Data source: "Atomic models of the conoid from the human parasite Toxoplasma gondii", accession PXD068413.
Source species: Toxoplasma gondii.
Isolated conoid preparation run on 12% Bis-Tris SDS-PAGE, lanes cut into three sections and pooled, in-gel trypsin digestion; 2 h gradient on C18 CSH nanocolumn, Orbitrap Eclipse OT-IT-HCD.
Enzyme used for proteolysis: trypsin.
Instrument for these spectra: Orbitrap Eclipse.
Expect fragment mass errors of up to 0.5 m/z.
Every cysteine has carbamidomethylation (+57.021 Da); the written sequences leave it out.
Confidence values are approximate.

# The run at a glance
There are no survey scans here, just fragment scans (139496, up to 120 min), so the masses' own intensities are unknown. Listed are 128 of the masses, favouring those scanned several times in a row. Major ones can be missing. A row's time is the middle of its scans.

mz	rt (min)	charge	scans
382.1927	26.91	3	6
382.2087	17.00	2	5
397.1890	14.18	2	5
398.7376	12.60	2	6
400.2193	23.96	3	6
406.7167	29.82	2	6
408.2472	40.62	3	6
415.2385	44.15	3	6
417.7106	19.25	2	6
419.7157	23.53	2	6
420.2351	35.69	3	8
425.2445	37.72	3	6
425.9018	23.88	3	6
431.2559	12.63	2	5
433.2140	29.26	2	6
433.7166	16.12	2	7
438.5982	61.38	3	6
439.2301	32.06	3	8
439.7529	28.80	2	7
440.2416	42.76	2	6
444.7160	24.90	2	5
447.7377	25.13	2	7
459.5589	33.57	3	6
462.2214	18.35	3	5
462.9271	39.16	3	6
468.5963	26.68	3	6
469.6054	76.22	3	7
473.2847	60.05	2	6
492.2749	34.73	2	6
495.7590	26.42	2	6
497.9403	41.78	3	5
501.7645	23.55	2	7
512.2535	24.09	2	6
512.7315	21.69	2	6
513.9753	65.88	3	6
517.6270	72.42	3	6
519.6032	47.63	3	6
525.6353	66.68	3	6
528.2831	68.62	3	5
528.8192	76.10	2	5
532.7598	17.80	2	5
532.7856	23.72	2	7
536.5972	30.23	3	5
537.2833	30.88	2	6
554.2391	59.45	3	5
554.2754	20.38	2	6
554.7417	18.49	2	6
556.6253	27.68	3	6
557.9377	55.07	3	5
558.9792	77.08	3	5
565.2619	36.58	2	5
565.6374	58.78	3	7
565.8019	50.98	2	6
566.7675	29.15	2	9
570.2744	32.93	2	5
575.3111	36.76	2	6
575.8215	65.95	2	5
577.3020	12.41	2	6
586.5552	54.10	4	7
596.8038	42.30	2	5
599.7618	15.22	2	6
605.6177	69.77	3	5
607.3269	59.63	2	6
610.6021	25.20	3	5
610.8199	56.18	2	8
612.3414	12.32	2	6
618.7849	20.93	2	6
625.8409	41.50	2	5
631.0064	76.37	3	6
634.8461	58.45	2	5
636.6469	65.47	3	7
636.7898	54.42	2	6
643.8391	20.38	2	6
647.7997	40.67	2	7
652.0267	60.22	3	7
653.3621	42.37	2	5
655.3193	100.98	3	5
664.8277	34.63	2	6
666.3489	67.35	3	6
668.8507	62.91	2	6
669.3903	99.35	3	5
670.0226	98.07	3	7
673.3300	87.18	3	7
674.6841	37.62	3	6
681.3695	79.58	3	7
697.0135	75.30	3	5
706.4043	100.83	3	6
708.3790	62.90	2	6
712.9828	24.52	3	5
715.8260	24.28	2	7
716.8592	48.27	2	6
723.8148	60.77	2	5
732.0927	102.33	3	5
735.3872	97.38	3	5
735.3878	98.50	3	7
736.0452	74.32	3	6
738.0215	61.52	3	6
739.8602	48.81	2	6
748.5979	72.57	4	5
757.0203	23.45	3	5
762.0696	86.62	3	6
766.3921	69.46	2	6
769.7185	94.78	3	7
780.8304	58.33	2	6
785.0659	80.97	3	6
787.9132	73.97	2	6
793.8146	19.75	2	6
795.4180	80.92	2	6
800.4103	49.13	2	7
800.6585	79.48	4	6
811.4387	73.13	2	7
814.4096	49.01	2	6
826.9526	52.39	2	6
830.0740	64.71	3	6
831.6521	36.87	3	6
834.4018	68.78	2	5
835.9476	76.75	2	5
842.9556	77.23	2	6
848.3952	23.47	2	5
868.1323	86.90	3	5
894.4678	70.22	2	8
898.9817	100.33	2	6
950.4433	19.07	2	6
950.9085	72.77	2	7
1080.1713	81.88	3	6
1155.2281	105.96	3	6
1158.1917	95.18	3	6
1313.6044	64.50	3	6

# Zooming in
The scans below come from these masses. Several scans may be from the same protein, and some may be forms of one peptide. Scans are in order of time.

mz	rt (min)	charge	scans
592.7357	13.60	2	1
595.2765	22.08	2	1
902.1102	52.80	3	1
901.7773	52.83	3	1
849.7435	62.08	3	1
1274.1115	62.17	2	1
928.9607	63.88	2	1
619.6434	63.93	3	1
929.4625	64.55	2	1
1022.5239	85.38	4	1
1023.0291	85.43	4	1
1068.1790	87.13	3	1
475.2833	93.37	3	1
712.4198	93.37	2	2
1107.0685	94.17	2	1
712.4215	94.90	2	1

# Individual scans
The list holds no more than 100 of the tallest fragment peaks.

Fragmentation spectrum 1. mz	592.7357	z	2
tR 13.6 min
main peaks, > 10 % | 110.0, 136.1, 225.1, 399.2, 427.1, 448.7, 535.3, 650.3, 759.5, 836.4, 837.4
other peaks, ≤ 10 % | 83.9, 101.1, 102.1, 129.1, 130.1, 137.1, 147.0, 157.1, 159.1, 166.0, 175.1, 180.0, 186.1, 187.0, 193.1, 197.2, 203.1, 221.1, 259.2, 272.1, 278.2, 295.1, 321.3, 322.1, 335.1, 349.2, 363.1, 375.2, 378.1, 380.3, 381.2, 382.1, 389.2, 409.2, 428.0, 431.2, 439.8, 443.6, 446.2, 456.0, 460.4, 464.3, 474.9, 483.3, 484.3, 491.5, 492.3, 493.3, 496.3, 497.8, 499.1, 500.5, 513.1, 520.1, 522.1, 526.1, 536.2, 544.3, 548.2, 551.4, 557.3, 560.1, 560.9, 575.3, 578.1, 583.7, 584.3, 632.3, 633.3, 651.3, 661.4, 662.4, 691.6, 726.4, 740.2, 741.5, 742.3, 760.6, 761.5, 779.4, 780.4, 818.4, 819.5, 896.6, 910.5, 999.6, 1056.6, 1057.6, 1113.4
Possible peptides:
1. AGGYGEDAECR | 0.99
Annotation: 175.1 is y1 | 335.1 is y2 | 464.3 is y3 | 650.3 is y5 | 779.4 is y6 | 836.4 is y7 | 999.6 is y8 | 1056.6 is y9 | 129.1 is b2 | 186.1 is b3 | 818.4 is y7-H2O | 101.1 is a2 | 321.3 is a4 | 535.3 is y4 or b6 | 136.1 is immonium Y | 651.3 is y5 isotope | 780.4 is y6 isotope | 819.5 is y7-H2O isotope | 837.4 is y7 isotope | 1057.6 is y9 isotope

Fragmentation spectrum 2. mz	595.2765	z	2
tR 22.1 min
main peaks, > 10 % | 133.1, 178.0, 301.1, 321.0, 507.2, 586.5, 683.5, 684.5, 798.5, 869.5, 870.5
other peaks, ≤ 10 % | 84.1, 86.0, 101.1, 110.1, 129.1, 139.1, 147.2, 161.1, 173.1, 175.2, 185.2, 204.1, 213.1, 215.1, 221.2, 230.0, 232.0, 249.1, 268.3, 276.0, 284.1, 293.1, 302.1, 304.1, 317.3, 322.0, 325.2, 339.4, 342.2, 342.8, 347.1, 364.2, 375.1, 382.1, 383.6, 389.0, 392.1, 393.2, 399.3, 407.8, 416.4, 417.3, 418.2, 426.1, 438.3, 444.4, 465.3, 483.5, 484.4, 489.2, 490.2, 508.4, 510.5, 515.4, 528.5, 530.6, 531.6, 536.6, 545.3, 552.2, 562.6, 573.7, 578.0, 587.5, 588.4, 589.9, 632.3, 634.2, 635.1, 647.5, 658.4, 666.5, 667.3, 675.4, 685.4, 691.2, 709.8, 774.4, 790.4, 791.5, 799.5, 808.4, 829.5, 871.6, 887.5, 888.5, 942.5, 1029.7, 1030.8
Possible peptides:
1. CCADPAVVAAR | 0.99
Annotation: 175.2 is y1 | 317.3 is y3 | 416.4 is y4 | 515.4 is y5 | 683.5 is y7 | 798.5 is y8 | 869.5 is y9 | 1029.7 is y10 | 321.0 is b2 | 392.1 is b3 | 507.2 is b4 | 675.4 is b6 | 774.4 is b7 | 666.5 is y7-NH3 | 489.2 is b4-H2O | 133.1 is a1 | 293.1 is a2 | 393.2 is b3 isotope | 417.3 is y4 isotope | 667.3 is y7-NH3 isotope | 684.5 is y7 isotope | 799.5 is y8 isotope | 870.5 is y9 isotope | 1030.8 is y10 isotope

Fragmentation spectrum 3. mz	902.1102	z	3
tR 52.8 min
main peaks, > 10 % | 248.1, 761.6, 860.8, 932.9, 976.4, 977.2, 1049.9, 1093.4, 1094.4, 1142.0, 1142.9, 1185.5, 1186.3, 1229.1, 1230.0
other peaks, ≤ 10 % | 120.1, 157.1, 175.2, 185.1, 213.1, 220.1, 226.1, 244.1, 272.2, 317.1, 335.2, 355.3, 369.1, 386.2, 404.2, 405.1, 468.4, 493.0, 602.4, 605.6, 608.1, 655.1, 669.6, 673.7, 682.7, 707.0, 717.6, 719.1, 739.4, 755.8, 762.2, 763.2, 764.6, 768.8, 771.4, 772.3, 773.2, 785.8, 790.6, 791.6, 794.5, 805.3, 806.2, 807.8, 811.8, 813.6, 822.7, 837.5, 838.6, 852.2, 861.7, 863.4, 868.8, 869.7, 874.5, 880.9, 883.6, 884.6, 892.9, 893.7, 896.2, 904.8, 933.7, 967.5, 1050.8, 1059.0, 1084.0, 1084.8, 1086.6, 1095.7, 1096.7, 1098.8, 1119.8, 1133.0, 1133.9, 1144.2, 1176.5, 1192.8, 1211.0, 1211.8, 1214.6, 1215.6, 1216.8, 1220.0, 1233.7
Possible peptides:
1. SCSSPSFSGSPSVVQPQ(+0.98)TSTPLPGRR | 0.45
2. SCSSPSFSGSPSVVQ(+0.98)PQTSTPLPGRR | 0.25
3. SCSSPSFSGSPSVVQPQTSTPLPGRR with an M+1 precursor | 0.20
Annotation under the best match: 175.2 is y1 | 883.6 is y8 | 932.9 is y18 2+ | 976.4 is y19 2+ | 1049.9 is y20 2+ | 1093.4 is y21 2+ | 1142.0 is y22 2+ | 1185.5 is y23 2+ | 1229.1 is y24 2+ | 248.1 is b2 | 335.2 is b3 | 317.1 is b3-H2O | 220.1 is a2 | 860.8 is b17 2+ or y16 2+ | 120.1 is immonium F

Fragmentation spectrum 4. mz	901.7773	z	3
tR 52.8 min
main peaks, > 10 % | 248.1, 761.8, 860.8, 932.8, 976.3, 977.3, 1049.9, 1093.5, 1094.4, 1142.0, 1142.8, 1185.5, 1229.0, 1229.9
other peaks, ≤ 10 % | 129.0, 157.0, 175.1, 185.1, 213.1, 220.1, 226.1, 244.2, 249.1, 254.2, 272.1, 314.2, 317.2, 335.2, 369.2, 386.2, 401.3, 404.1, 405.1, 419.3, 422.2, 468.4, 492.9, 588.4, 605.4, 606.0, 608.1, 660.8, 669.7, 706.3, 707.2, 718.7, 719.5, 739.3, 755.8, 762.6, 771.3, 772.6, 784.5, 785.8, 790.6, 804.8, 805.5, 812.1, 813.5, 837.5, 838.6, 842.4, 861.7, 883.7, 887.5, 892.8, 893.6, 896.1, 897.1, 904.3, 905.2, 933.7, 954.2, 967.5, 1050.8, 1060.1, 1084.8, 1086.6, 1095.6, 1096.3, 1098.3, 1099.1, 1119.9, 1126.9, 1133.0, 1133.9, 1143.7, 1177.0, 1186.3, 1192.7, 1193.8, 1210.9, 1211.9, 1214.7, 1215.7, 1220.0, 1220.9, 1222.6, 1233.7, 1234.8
Possible peptides:
1. SCSSPSFSGSPSVVQPQTSTPLPGRR | 0.99
Annotation: 175.1 is y1 | 883.7 is y8 | 904.3 is y17 2+ | 932.8 is y18 2+ | 976.3 is y19 2+ | 1049.9 is y20 2+ | 1093.5 is y21 2+ | 1142.0 is y22 2+ | 761.8 is y22 3+ | 1185.5 is y23 2+ | 1229.0 is y24 2+ | 248.1 is b2 | 335.2 is b3 | 1192.7 is y11-NH3 | 317.2 is b3-H2O | 404.1 is b4-H2O | 220.1 is a2 | 860.8 is y16 2+ or b17 2+ | 405.1 is b4-H2O isotope | 1193.8 is y11-NH3 isotope

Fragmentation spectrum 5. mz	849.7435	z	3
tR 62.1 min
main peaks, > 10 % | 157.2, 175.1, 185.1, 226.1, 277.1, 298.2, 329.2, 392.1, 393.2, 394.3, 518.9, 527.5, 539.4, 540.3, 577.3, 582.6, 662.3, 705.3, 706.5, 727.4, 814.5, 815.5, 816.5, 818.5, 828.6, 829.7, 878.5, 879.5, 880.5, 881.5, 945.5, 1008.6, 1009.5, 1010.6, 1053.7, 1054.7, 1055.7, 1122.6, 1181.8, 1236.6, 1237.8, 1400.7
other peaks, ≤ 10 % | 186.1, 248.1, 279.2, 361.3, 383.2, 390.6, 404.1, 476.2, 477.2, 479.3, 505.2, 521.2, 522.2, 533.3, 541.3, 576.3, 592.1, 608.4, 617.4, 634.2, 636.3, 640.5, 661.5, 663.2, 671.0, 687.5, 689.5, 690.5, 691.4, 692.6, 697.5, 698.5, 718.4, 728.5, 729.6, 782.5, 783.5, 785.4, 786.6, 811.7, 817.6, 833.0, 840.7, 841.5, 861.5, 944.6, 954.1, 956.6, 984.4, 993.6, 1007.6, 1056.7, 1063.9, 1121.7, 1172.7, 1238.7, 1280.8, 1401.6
Against scan 4, this peptide measures about 156.10 Da lighter. Shared peaks include that scan's b2 and y1. Shifted by that mass, divided by the ion's charge: that scan's y8 to 727.4 (y7 here), y22 2+ to 1063.9 (y21 2+ here).
Possible peptides:
1. SCSSPSFSGSPSVVQPQTSTPLPGR | 0.99
Annotation: 175.1 is y1 | 329.2 is y3 | 539.4 is y5 | 640.5 is y6 | 727.4 is y7 | 828.6 is y8 | 956.6 is y9 | 527.5 is y10 2+ | 1181.8 is y11 | 1280.8 is y12 | 782.5 is y15 2+ | 1063.9 is y21 2+ | 248.1 is b2 | 984.4 is b10 | 634.2 is b13 2+ | 157.2 is y1-H2O | 404.1 is b4-H2O | 945.5 is b19-H2O 2+ | 1053.7 is y10 or b21 2+ | 540.3 is y5 isotope | 829.7 is y8 isotope

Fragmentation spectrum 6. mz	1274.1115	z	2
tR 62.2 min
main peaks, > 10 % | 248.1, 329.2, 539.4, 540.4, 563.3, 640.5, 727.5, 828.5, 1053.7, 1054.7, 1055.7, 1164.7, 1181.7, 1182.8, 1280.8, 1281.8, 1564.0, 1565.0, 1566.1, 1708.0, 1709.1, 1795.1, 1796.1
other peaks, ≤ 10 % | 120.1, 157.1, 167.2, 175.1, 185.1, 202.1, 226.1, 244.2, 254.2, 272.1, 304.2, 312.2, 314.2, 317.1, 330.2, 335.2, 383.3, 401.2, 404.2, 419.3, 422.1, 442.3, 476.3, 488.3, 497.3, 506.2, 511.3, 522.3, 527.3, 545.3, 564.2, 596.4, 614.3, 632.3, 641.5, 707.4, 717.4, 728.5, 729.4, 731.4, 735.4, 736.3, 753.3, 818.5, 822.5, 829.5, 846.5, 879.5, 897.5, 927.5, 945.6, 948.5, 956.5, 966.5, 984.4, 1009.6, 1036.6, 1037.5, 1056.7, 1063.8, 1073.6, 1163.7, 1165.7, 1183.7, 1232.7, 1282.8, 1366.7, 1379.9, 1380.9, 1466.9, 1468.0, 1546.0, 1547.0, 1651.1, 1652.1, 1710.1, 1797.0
The same neutral mass as scan 5, in a different charge state and at about the same time. The peaks in common include scan 5's y3, y5, y6, y7, y8, y11, y12 and y21 2+.
Possible peptides:
1. SCSSPSFSGSPSVVQPQTSTPLPGR | 0.99
Annotation: 175.1 is y1 | 329.2 is y3 | 442.3 is y4 | 539.4 is y5 | 640.5 is y6 | 727.5 is y7 | 828.5 is y8 | 1053.7 is y10 | 1181.7 is y11 | 1280.8 is y12 | 1379.9 is y13 | 1466.9 is y14 | 1564.0 is y15 | 1651.1 is y16 | 1708.0 is y17 | 1795.1 is y18 | 1063.8 is y21 2+ | 248.1 is b2 | 335.2 is b3 | 422.1 is b4 | 753.3 is b7 | 897.5 is b9 | 984.4 is b10 | 1366.7 is b14 | 312.2 is y3-NH3 | 522.3 is y5-NH3 | 1036.6 is y10-NH3 | 1163.7 is y11-H2O | 1164.7 is y11-NH3 | 1546.0 is y15-H2O | 404.2 is b4-H2O | 735.4 is b7-H2O | 822.5 is b8-H2O | 879.5 is b9-H2O | 966.5 is b10-H2O | 540.4 is y5 isotope | 641.5 is y6 isotope | 728.5 is y7 isotope | 829.5 is y8 isotope | 1054.7 is y10 isotope | 1165.7 is y11-NH3 isotope | 1182.8 is y11 isotope | 1281.8 is y12 isotope | 1380.9 is y13 isotope | 1468.0 is y14 isotope | 1565.0 is y15 isotope | 1652.1 is y16 isotope | 1709.1 is y17 isotope | 1796.1 is y18 isotope

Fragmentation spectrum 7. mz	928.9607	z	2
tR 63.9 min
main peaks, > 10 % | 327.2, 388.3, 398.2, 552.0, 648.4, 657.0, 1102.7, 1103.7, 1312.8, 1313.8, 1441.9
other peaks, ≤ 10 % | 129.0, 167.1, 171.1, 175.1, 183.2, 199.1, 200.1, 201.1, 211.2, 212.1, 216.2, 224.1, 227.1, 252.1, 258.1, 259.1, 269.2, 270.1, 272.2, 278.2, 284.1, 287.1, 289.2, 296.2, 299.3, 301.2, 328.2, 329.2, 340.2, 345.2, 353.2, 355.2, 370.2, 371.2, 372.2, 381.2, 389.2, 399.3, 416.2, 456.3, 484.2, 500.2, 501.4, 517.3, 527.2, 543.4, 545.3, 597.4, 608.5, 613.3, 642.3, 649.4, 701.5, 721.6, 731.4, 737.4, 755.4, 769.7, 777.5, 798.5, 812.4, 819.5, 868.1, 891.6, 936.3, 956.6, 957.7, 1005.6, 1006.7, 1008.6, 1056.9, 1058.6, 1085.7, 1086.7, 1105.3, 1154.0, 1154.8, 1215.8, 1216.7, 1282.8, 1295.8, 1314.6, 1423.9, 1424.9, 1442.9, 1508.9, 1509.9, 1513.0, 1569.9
Possible peptides:
1. ESAGAEPLPNNEFLVNR | 0.99
Annotation: 175.1 is y1 | 289.2 is y2 | 388.3 is y3 | 501.4 is y4 | 648.4 is y5 | 777.5 is y6 | 891.6 is y7 | 1005.6 is y8 | 1102.7 is y9 | 552.0 is y9 2+ | 1215.8 is y10 | 1312.8 is y11 | 657.0 is y11 2+ | 1441.9 is y12 | 1569.9 is y14 | 345.2 is b4 | 416.2 is b5 | 545.3 is b6 | 642.3 is b7 | 755.4 is b8 | 272.2 is y2-NH3 | 1085.7 is y9-NH3 | 1295.8 is y11-NH3 | 1423.9 is y12-H2O | 1424.9 is y12-NH3 | 199.1 is b2-H2O | 270.1 is b3-H2O | 327.2 is b4-H2O | 398.2 is b5-H2O | 527.2 is b6-H2O | 737.4 is b8-H2O | 517.3 is a6 | 389.2 is y3 isotope | 399.3 is b5-H2O isotope | 649.4 is y5 isotope | 1006.7 is y8 isotope | 1086.7 is y9-NH3 isotope | 1103.7 is y9 isotope | 1216.7 is y10 isotope | 1313.8 is y11 isotope | 1442.9 is y12 isotope

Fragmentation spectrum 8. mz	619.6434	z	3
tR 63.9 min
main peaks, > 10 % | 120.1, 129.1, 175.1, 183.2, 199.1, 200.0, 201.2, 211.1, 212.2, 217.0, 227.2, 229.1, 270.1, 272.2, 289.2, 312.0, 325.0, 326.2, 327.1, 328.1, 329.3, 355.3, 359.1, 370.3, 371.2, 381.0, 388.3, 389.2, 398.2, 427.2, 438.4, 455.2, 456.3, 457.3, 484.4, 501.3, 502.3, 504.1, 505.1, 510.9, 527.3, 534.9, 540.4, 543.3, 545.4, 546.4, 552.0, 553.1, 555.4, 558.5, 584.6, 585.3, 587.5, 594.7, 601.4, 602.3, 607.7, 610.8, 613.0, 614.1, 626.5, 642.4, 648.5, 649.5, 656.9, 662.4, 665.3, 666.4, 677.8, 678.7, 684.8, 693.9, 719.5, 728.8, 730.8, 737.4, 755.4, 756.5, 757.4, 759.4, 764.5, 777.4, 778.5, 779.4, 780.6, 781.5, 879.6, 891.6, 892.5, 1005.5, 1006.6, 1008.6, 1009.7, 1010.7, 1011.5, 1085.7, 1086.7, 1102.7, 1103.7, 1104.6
The same neutral mass as scan 7, in a different charge state and at about the same time. The peaks in common include that scan's y4, y5, y6, y7, y8, y9, y9 2+ and y11 2+.
Possible peptides:
1. ESAGAEPLPNNEFLVNR | 0.99
Annotation: 175.1 is y1 | 289.2 is y2 | 388.3 is y3 | 501.3 is y4 | 648.5 is y5 | 777.4 is y6 | 891.6 is y7 | 1005.5 is y8 | 1102.7 is y9 | 552.0 is y9 2+ | 656.9 is y11 2+ | 545.4 is b6 | 642.4 is b7 | 755.4 is b8 | 272.2 is y2-NH3 | 370.3 is y3-H2O | 270.1 is b3-H2O | 398.2 is b5-H2O | 737.4 is b8-H2O | 120.1 is immonium F | 649.5 is y5 isotope | 778.5 is y6 isotope | 1006.6 is y8 isotope | 1103.7 is y9 isotope

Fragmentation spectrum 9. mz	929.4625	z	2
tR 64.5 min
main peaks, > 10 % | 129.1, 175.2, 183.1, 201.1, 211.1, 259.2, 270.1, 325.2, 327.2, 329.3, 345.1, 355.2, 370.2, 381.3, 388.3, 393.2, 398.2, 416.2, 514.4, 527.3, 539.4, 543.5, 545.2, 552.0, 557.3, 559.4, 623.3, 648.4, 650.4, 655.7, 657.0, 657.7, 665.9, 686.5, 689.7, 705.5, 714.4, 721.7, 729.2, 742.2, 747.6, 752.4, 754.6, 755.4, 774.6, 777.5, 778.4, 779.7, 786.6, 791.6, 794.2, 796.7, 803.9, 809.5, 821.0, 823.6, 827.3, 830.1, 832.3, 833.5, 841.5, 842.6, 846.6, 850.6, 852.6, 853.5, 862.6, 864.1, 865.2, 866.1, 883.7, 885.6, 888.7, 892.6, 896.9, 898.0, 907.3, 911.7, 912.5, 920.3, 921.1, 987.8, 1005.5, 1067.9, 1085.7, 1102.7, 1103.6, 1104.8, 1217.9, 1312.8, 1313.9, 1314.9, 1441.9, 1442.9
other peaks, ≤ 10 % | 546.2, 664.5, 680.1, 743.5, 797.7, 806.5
Possible peptides:
1. ESAGAEPLPNNEFLVNR with an M+1 precursor | 0.99
Annotation: 175.2 is y1 | 388.3 is y3 | 648.4 is y5 | 777.5 is y6 | 1005.5 is y8 | 1102.7 is y9 | 552.0 is y9 2+ | 1312.8 is y11 | 657.0 is y11 2+ | 1441.9 is y12 | 721.7 is y12 2+ | 821.0 is y15 2+ | 345.1 is b4 | 416.2 is b5 | 545.2 is b6 | 852.6 is b9 | 270.1 is b3-H2O | 327.2 is b4-H2O | 398.2 is b5-H2O | 527.3 is b6-H2O | 920.3 is precursor-H2O 2+ | 1103.6 is y9 isotope | 1313.9 is y11 isotope | 1442.9 is y12 isotope

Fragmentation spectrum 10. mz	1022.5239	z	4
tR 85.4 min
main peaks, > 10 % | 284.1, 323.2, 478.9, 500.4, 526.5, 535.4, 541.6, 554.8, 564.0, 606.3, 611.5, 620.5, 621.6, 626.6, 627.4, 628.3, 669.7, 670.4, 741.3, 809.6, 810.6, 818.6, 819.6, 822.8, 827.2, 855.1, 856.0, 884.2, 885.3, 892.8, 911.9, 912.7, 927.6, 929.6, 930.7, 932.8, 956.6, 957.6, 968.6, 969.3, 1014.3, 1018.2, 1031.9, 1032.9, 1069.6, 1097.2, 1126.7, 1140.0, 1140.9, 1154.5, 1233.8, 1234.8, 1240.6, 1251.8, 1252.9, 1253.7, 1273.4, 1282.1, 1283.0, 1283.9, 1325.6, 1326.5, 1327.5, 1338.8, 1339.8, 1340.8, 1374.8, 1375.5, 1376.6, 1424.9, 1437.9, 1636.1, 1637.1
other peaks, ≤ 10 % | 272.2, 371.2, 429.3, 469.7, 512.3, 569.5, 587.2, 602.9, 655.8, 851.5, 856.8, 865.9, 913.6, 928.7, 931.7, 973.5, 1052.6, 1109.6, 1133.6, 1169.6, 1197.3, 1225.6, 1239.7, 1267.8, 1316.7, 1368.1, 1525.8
Possible peptides:
1. GLPAN(+0.98)GKEEETLVVSPWSEQLGEPSLSPPKPCLSSLPR | 0.60
Annotation: 272.2 is y2 | 929.6 is y8 | 1154.5 is y10 | 1251.8 is y11 | 626.6 is y11 2+ | 1338.8 is y12 | 1636.1 is y15 | 818.6 is y15 2+ | 911.9 is y17 2+ | 822.8 is y22 3+ | 1282.1 is y23 2+ | 855.1 is y23 3+ | 1325.6 is y24 2+ | 1374.8 is y25 2+ | 1240.6 is b12 | 1525.8 is b15 | 1109.6 is b11-H2O | 1018.2 is precursor-H2O 4+ | 930.7 is y8 isotope

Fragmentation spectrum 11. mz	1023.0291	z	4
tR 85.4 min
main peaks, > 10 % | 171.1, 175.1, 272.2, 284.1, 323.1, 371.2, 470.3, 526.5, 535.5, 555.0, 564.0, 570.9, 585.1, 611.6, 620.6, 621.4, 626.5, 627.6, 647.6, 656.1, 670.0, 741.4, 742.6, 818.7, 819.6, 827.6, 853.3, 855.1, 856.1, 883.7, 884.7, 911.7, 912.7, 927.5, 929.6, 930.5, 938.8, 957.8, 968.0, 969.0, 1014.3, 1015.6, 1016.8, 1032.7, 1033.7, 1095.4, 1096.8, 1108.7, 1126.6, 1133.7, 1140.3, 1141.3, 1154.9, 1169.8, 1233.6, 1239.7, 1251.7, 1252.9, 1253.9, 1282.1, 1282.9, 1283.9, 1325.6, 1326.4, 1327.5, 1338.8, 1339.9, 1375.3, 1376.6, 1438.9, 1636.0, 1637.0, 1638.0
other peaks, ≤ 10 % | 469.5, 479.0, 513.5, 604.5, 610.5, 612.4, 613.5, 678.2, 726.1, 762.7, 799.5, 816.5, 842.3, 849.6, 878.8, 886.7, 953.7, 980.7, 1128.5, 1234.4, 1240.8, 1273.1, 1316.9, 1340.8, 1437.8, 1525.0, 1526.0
Possible peptides:
1. GLPANGKEEETLVVSPWSEQ(+0.98)LGEPSLSPPKPCLSSLPR with an M+2 precursor | 0.45
2. GLPANGKEEETLVVSPWSEQLGEPSLSPPKPCLSSLPR with an M+3 precursor | 0.45
Annotation under the best match: 175.1 is y1 | 272.2 is y2 | 929.6 is y8 | 1251.7 is y11 | 626.5 is y11 2+ | 1636.0 is y15 | 818.7 is y15 2+ | 911.7 is y17 2+ | 1032.7 is y19 2+ | 1140.3 is y21 2+ | 1282.1 is y23 2+ | 855.1 is y23 3+ | 1325.6 is y24 2+ | 171.1 is b2 | 513.5 is b10 2+ | 1126.6 is b11 | 564.0 is b11 2+ | 1239.7 is b12 | 1437.8 is b14 | 1525.0 is b15 | 1133.7 is b21 2+ | 670.0 is b13 2+ or y12 2+ | 1233.6 is y22 2+ or y11-H2O | 1338.8 is y12 or b13 | 1375.3 is y25 2+ or b26 2+ | 930.5 is y8 isotope | 1240.8 is b12 isotope | 1252.9 is y11 isotope | 1526.0 is b15 isotope | 1637.0 is y15 isotope

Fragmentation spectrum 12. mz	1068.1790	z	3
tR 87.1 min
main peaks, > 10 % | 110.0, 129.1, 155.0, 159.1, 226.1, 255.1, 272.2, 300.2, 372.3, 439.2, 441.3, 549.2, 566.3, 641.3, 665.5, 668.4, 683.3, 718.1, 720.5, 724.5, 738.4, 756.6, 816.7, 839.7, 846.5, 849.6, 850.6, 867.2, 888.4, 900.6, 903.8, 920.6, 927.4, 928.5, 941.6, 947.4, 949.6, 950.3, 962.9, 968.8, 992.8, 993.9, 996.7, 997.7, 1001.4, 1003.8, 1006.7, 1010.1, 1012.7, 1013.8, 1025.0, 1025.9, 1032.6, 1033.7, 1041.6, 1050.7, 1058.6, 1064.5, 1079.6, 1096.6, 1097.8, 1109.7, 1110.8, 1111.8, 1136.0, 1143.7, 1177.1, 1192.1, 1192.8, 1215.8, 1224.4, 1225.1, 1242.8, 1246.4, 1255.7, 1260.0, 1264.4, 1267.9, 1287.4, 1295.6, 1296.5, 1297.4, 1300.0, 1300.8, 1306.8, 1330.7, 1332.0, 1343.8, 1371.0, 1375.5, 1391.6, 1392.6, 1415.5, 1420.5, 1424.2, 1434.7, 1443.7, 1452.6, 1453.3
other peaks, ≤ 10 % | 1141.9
Possible peptides:
1. WIGPSAGSPEGLEDDKEKYM(+15.99)FPSVFFPR | 0.99
Annotation: 272.2 is y2 | 566.3 is y4 | 665.5 is y5 | 849.6 is y7 | 996.7 is y8 | 1143.7 is y9 | 1306.8 is y10 | 1434.7 is y11 | 718.1 is y11 2+ | 1110.8 is y18 2+ | 1224.4 is y20 2+ | 816.7 is y20 3+ | 1267.9 is y21 2+ | 1296.5 is y22 2+ | 1332.0 is y23 2+ | 888.4 is y23 3+ | 1375.5 is y24 2+ | 1452.6 is y26 2+ | 968.8 is y26 3+ | 300.2 is b2 | 738.4 is b8-H2O | 756.6 is b15 2+ or b8 | 159.1 is immonium W | 850.6 is y7 isotope | 997.7 is y8 isotope

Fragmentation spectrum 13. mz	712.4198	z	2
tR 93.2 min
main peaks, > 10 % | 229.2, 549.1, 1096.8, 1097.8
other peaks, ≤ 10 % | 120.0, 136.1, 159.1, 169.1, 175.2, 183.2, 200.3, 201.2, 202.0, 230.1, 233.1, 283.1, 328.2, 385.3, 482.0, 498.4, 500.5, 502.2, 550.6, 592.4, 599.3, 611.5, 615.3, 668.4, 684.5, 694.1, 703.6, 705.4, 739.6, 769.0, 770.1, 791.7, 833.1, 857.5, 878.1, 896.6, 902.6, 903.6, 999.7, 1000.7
Possible peptides:
1. DIVPPYQLLPLR | 0.99
Annotation: 175.2 is y1 | 385.3 is y3 | 611.5 is y5 | 739.6 is y6 | 999.7 is y8 | 500.5 is y8 2+ | 1096.8 is y9 | 549.1 is y9 2+ | 229.2 is b2 | 201.2 is a2 | 1000.7 is y8 isotope | 1097.8 is y9 isotope

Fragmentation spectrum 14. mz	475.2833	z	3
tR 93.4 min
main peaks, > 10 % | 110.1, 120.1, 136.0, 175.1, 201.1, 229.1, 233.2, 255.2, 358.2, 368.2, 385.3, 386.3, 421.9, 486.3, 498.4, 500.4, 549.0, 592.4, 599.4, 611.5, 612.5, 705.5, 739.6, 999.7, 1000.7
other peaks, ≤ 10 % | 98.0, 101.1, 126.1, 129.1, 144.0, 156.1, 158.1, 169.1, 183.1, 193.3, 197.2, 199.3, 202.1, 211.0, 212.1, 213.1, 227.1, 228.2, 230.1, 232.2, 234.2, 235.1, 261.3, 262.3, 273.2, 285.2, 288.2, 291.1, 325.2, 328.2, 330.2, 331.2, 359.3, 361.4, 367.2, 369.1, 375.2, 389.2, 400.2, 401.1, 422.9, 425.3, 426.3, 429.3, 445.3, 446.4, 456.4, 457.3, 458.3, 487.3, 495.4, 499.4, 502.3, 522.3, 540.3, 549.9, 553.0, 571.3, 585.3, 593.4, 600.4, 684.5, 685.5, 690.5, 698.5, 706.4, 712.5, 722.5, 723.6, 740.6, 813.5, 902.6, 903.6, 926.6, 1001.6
The same neutral mass as scan 13, at another charge and at about the same time. Recurring here: that scan's b2, y1, y3, y5, y6, y8, y8 2+ and y9 2+.
Possible peptides:
1. DIVPPYQLLPLR | 0.99
Annotation: 175.1 is y1 | 288.2 is y2 | 385.3 is y3 | 498.4 is y4 | 611.5 is y5 | 739.6 is y6 | 902.6 is y7 | 999.7 is y8 | 500.4 is y8 2+ | 549.0 is y9 2+ | 229.1 is b2 | 328.2 is b3 | 425.3 is b4 | 522.3 is b5 | 813.5 is b7 | 926.6 is b8 | 368.2 is y3-NH3 | 722.5 is y6-NH3 | 201.1 is a2 | 136.0 is immonium Y | 369.1 is y3-NH3 isotope | 386.3 is y3 isotope | 499.4 is y4 isotope | 612.5 is y5 isotope | 723.6 is y6-NH3 isotope | 740.6 is y6 isotope | 903.6 is y7 isotope | 1000.7 is y8 isotope

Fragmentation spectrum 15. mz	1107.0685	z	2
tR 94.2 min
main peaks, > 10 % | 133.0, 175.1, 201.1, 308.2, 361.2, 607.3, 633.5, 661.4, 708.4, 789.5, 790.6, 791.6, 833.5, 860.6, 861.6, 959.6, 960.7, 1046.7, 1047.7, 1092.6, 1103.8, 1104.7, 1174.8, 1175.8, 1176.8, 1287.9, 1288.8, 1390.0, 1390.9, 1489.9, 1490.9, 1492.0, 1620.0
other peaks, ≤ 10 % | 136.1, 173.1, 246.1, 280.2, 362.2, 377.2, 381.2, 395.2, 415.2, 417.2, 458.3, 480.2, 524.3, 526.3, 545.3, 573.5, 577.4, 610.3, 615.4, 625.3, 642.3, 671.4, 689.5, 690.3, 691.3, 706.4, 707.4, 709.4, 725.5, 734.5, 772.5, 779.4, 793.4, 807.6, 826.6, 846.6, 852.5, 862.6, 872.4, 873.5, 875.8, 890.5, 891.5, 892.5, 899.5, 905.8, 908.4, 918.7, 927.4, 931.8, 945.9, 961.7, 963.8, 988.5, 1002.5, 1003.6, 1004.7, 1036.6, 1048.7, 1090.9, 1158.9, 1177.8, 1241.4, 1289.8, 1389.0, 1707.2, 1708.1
Possible peptides:
1. TVCFSETTIAGSVAPFSLVAR | 0.99
Annotation: 175.1 is y1 | 246.1 is y2 | 458.3 is y4 | 545.3 is y5 | 789.5 is y7 | 860.6 is y8 | 959.6 is y9 | 1046.7 is y10 | 1103.8 is y11 | 1174.8 is y12 | 1287.9 is y13 | 1389.0 is y14 | 1489.9 is y15 | 201.1 is b2 | 361.2 is b3 | 772.5 is y7-NH3 | 1047.7 is y20-H2O 2+ | 577.4 is b5-H2O | 706.4 is b6-H2O | 908.4 is b8-H2O | 1092.6 is b10-H2O | 173.1 is a2 | 790.6 is y7 isotope

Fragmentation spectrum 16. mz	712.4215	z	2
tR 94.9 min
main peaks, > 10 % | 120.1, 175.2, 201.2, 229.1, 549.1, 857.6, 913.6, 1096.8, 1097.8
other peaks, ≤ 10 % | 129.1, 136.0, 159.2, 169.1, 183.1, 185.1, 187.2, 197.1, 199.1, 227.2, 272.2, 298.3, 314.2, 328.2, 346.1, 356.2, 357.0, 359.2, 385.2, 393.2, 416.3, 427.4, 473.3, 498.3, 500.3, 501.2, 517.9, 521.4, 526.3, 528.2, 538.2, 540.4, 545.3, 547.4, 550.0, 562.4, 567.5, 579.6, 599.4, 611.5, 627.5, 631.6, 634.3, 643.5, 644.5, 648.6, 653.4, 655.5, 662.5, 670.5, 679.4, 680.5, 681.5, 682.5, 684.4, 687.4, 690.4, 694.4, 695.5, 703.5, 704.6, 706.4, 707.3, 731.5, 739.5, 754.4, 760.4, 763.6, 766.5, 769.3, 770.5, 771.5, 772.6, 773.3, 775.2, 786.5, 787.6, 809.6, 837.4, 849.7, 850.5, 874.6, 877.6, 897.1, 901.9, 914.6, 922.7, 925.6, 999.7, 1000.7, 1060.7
Same neutral mass as scan 14, at another charge, but 2 min later. The peaks in common include scan 14's b3, y1, y3, y4, y5, y6, y8 and y9 2+.
Possible peptides:
1. DIVPPYQLLPLR | 0.99
Annotation: 175.2 is y1 | 385.2 is y3 | 498.3 is y4 | 611.5 is y5 | 739.5 is y6 | 999.7 is y8 | 1096.8 is y9 | 549.1 is y9 2+ | 229.1 is b2 | 328.2 is b3 | 201.2 is a2 | 703.5 is precursor-H2O 2+ | 136.0 is immonium Y | 1000.7 is y8 isotope | 1097.8 is y9 isotope

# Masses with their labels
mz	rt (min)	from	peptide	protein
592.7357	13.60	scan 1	AGGYGEDAECR	Uncharacterized protein (S8F8Q9)
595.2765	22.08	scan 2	CCADPAVVAAR	Uncharacterized protein (S8F8Q9)
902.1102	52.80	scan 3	SCSSPSFSGSPSVVQPQ(+0.98)TSTPLPGRR (uncertain)	Uncharacterized protein (S8F8Q9)
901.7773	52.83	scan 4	SCSSPSFSGSPSVVQPQTSTPLPGRR	Uncharacterized protein (S8F8Q9)
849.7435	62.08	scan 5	SCSSPSFSGSPSVVQPQTSTPLPGR	Uncharacterized protein (S8F8Q9)
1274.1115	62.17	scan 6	SCSSPSFSGSPSVVQPQTSTPLPGR	Uncharacterized protein (S8F8Q9)
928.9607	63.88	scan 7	ESAGAEPLPNNEFLVNR	Uncharacterized protein (S8F8Q9)
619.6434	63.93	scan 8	ESAGAEPLPNNEFLVNR	Uncharacterized protein (S8F8Q9)
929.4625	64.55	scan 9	ESAGAEPLPNNEFLVNR with an M+1 precursor	Uncharacterized protein (S8F8Q9)
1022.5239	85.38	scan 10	GLPAN(+0.98)GKEEETLVVSPWSEQLGEPSLSPPKPCLSSLPR (uncertain)	Uncharacterized protein (S8F8Q9), if the peptide is right
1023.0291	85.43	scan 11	GLPANGKEEETLVVSPWSEQ(+0.98)LGEPSLSPPKPCLSSLPR with an M+2 precursor (uncertain)	Uncharacterized protein (S8F8Q9)
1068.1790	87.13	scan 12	WIGPSAGSPEGLEDDKEKYM(+15.99)FPSVFFPR	Uncharacterized protein (S8F8Q9)
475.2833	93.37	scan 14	DIVPPYQLLPLR	Uncharacterized protein (S8F8Q9)
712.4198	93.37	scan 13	DIVPPYQLLPLR	Uncharacterized protein (S8F8Q9)
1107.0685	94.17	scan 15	TVCFSETTIAGSVAPFSLVAR	Uncharacterized protein (S8F8Q9)
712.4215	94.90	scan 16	DIVPPYQLLPLR	Uncharacterized protein (S8F8Q9)

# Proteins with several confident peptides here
- Scans 1, 2, 3, 4, 5, 6, 7, 8, 9, 11, 12, 13, 14, 15 and 16: 9 peptides of Uncharacterized protein (TGME49_220370, S8F8Q9). These scans cover residues 207-218, 258-274, 323-333, 358-432, 438-458 and 477-504 of its 1207 residues. Scan 10 may belong here too.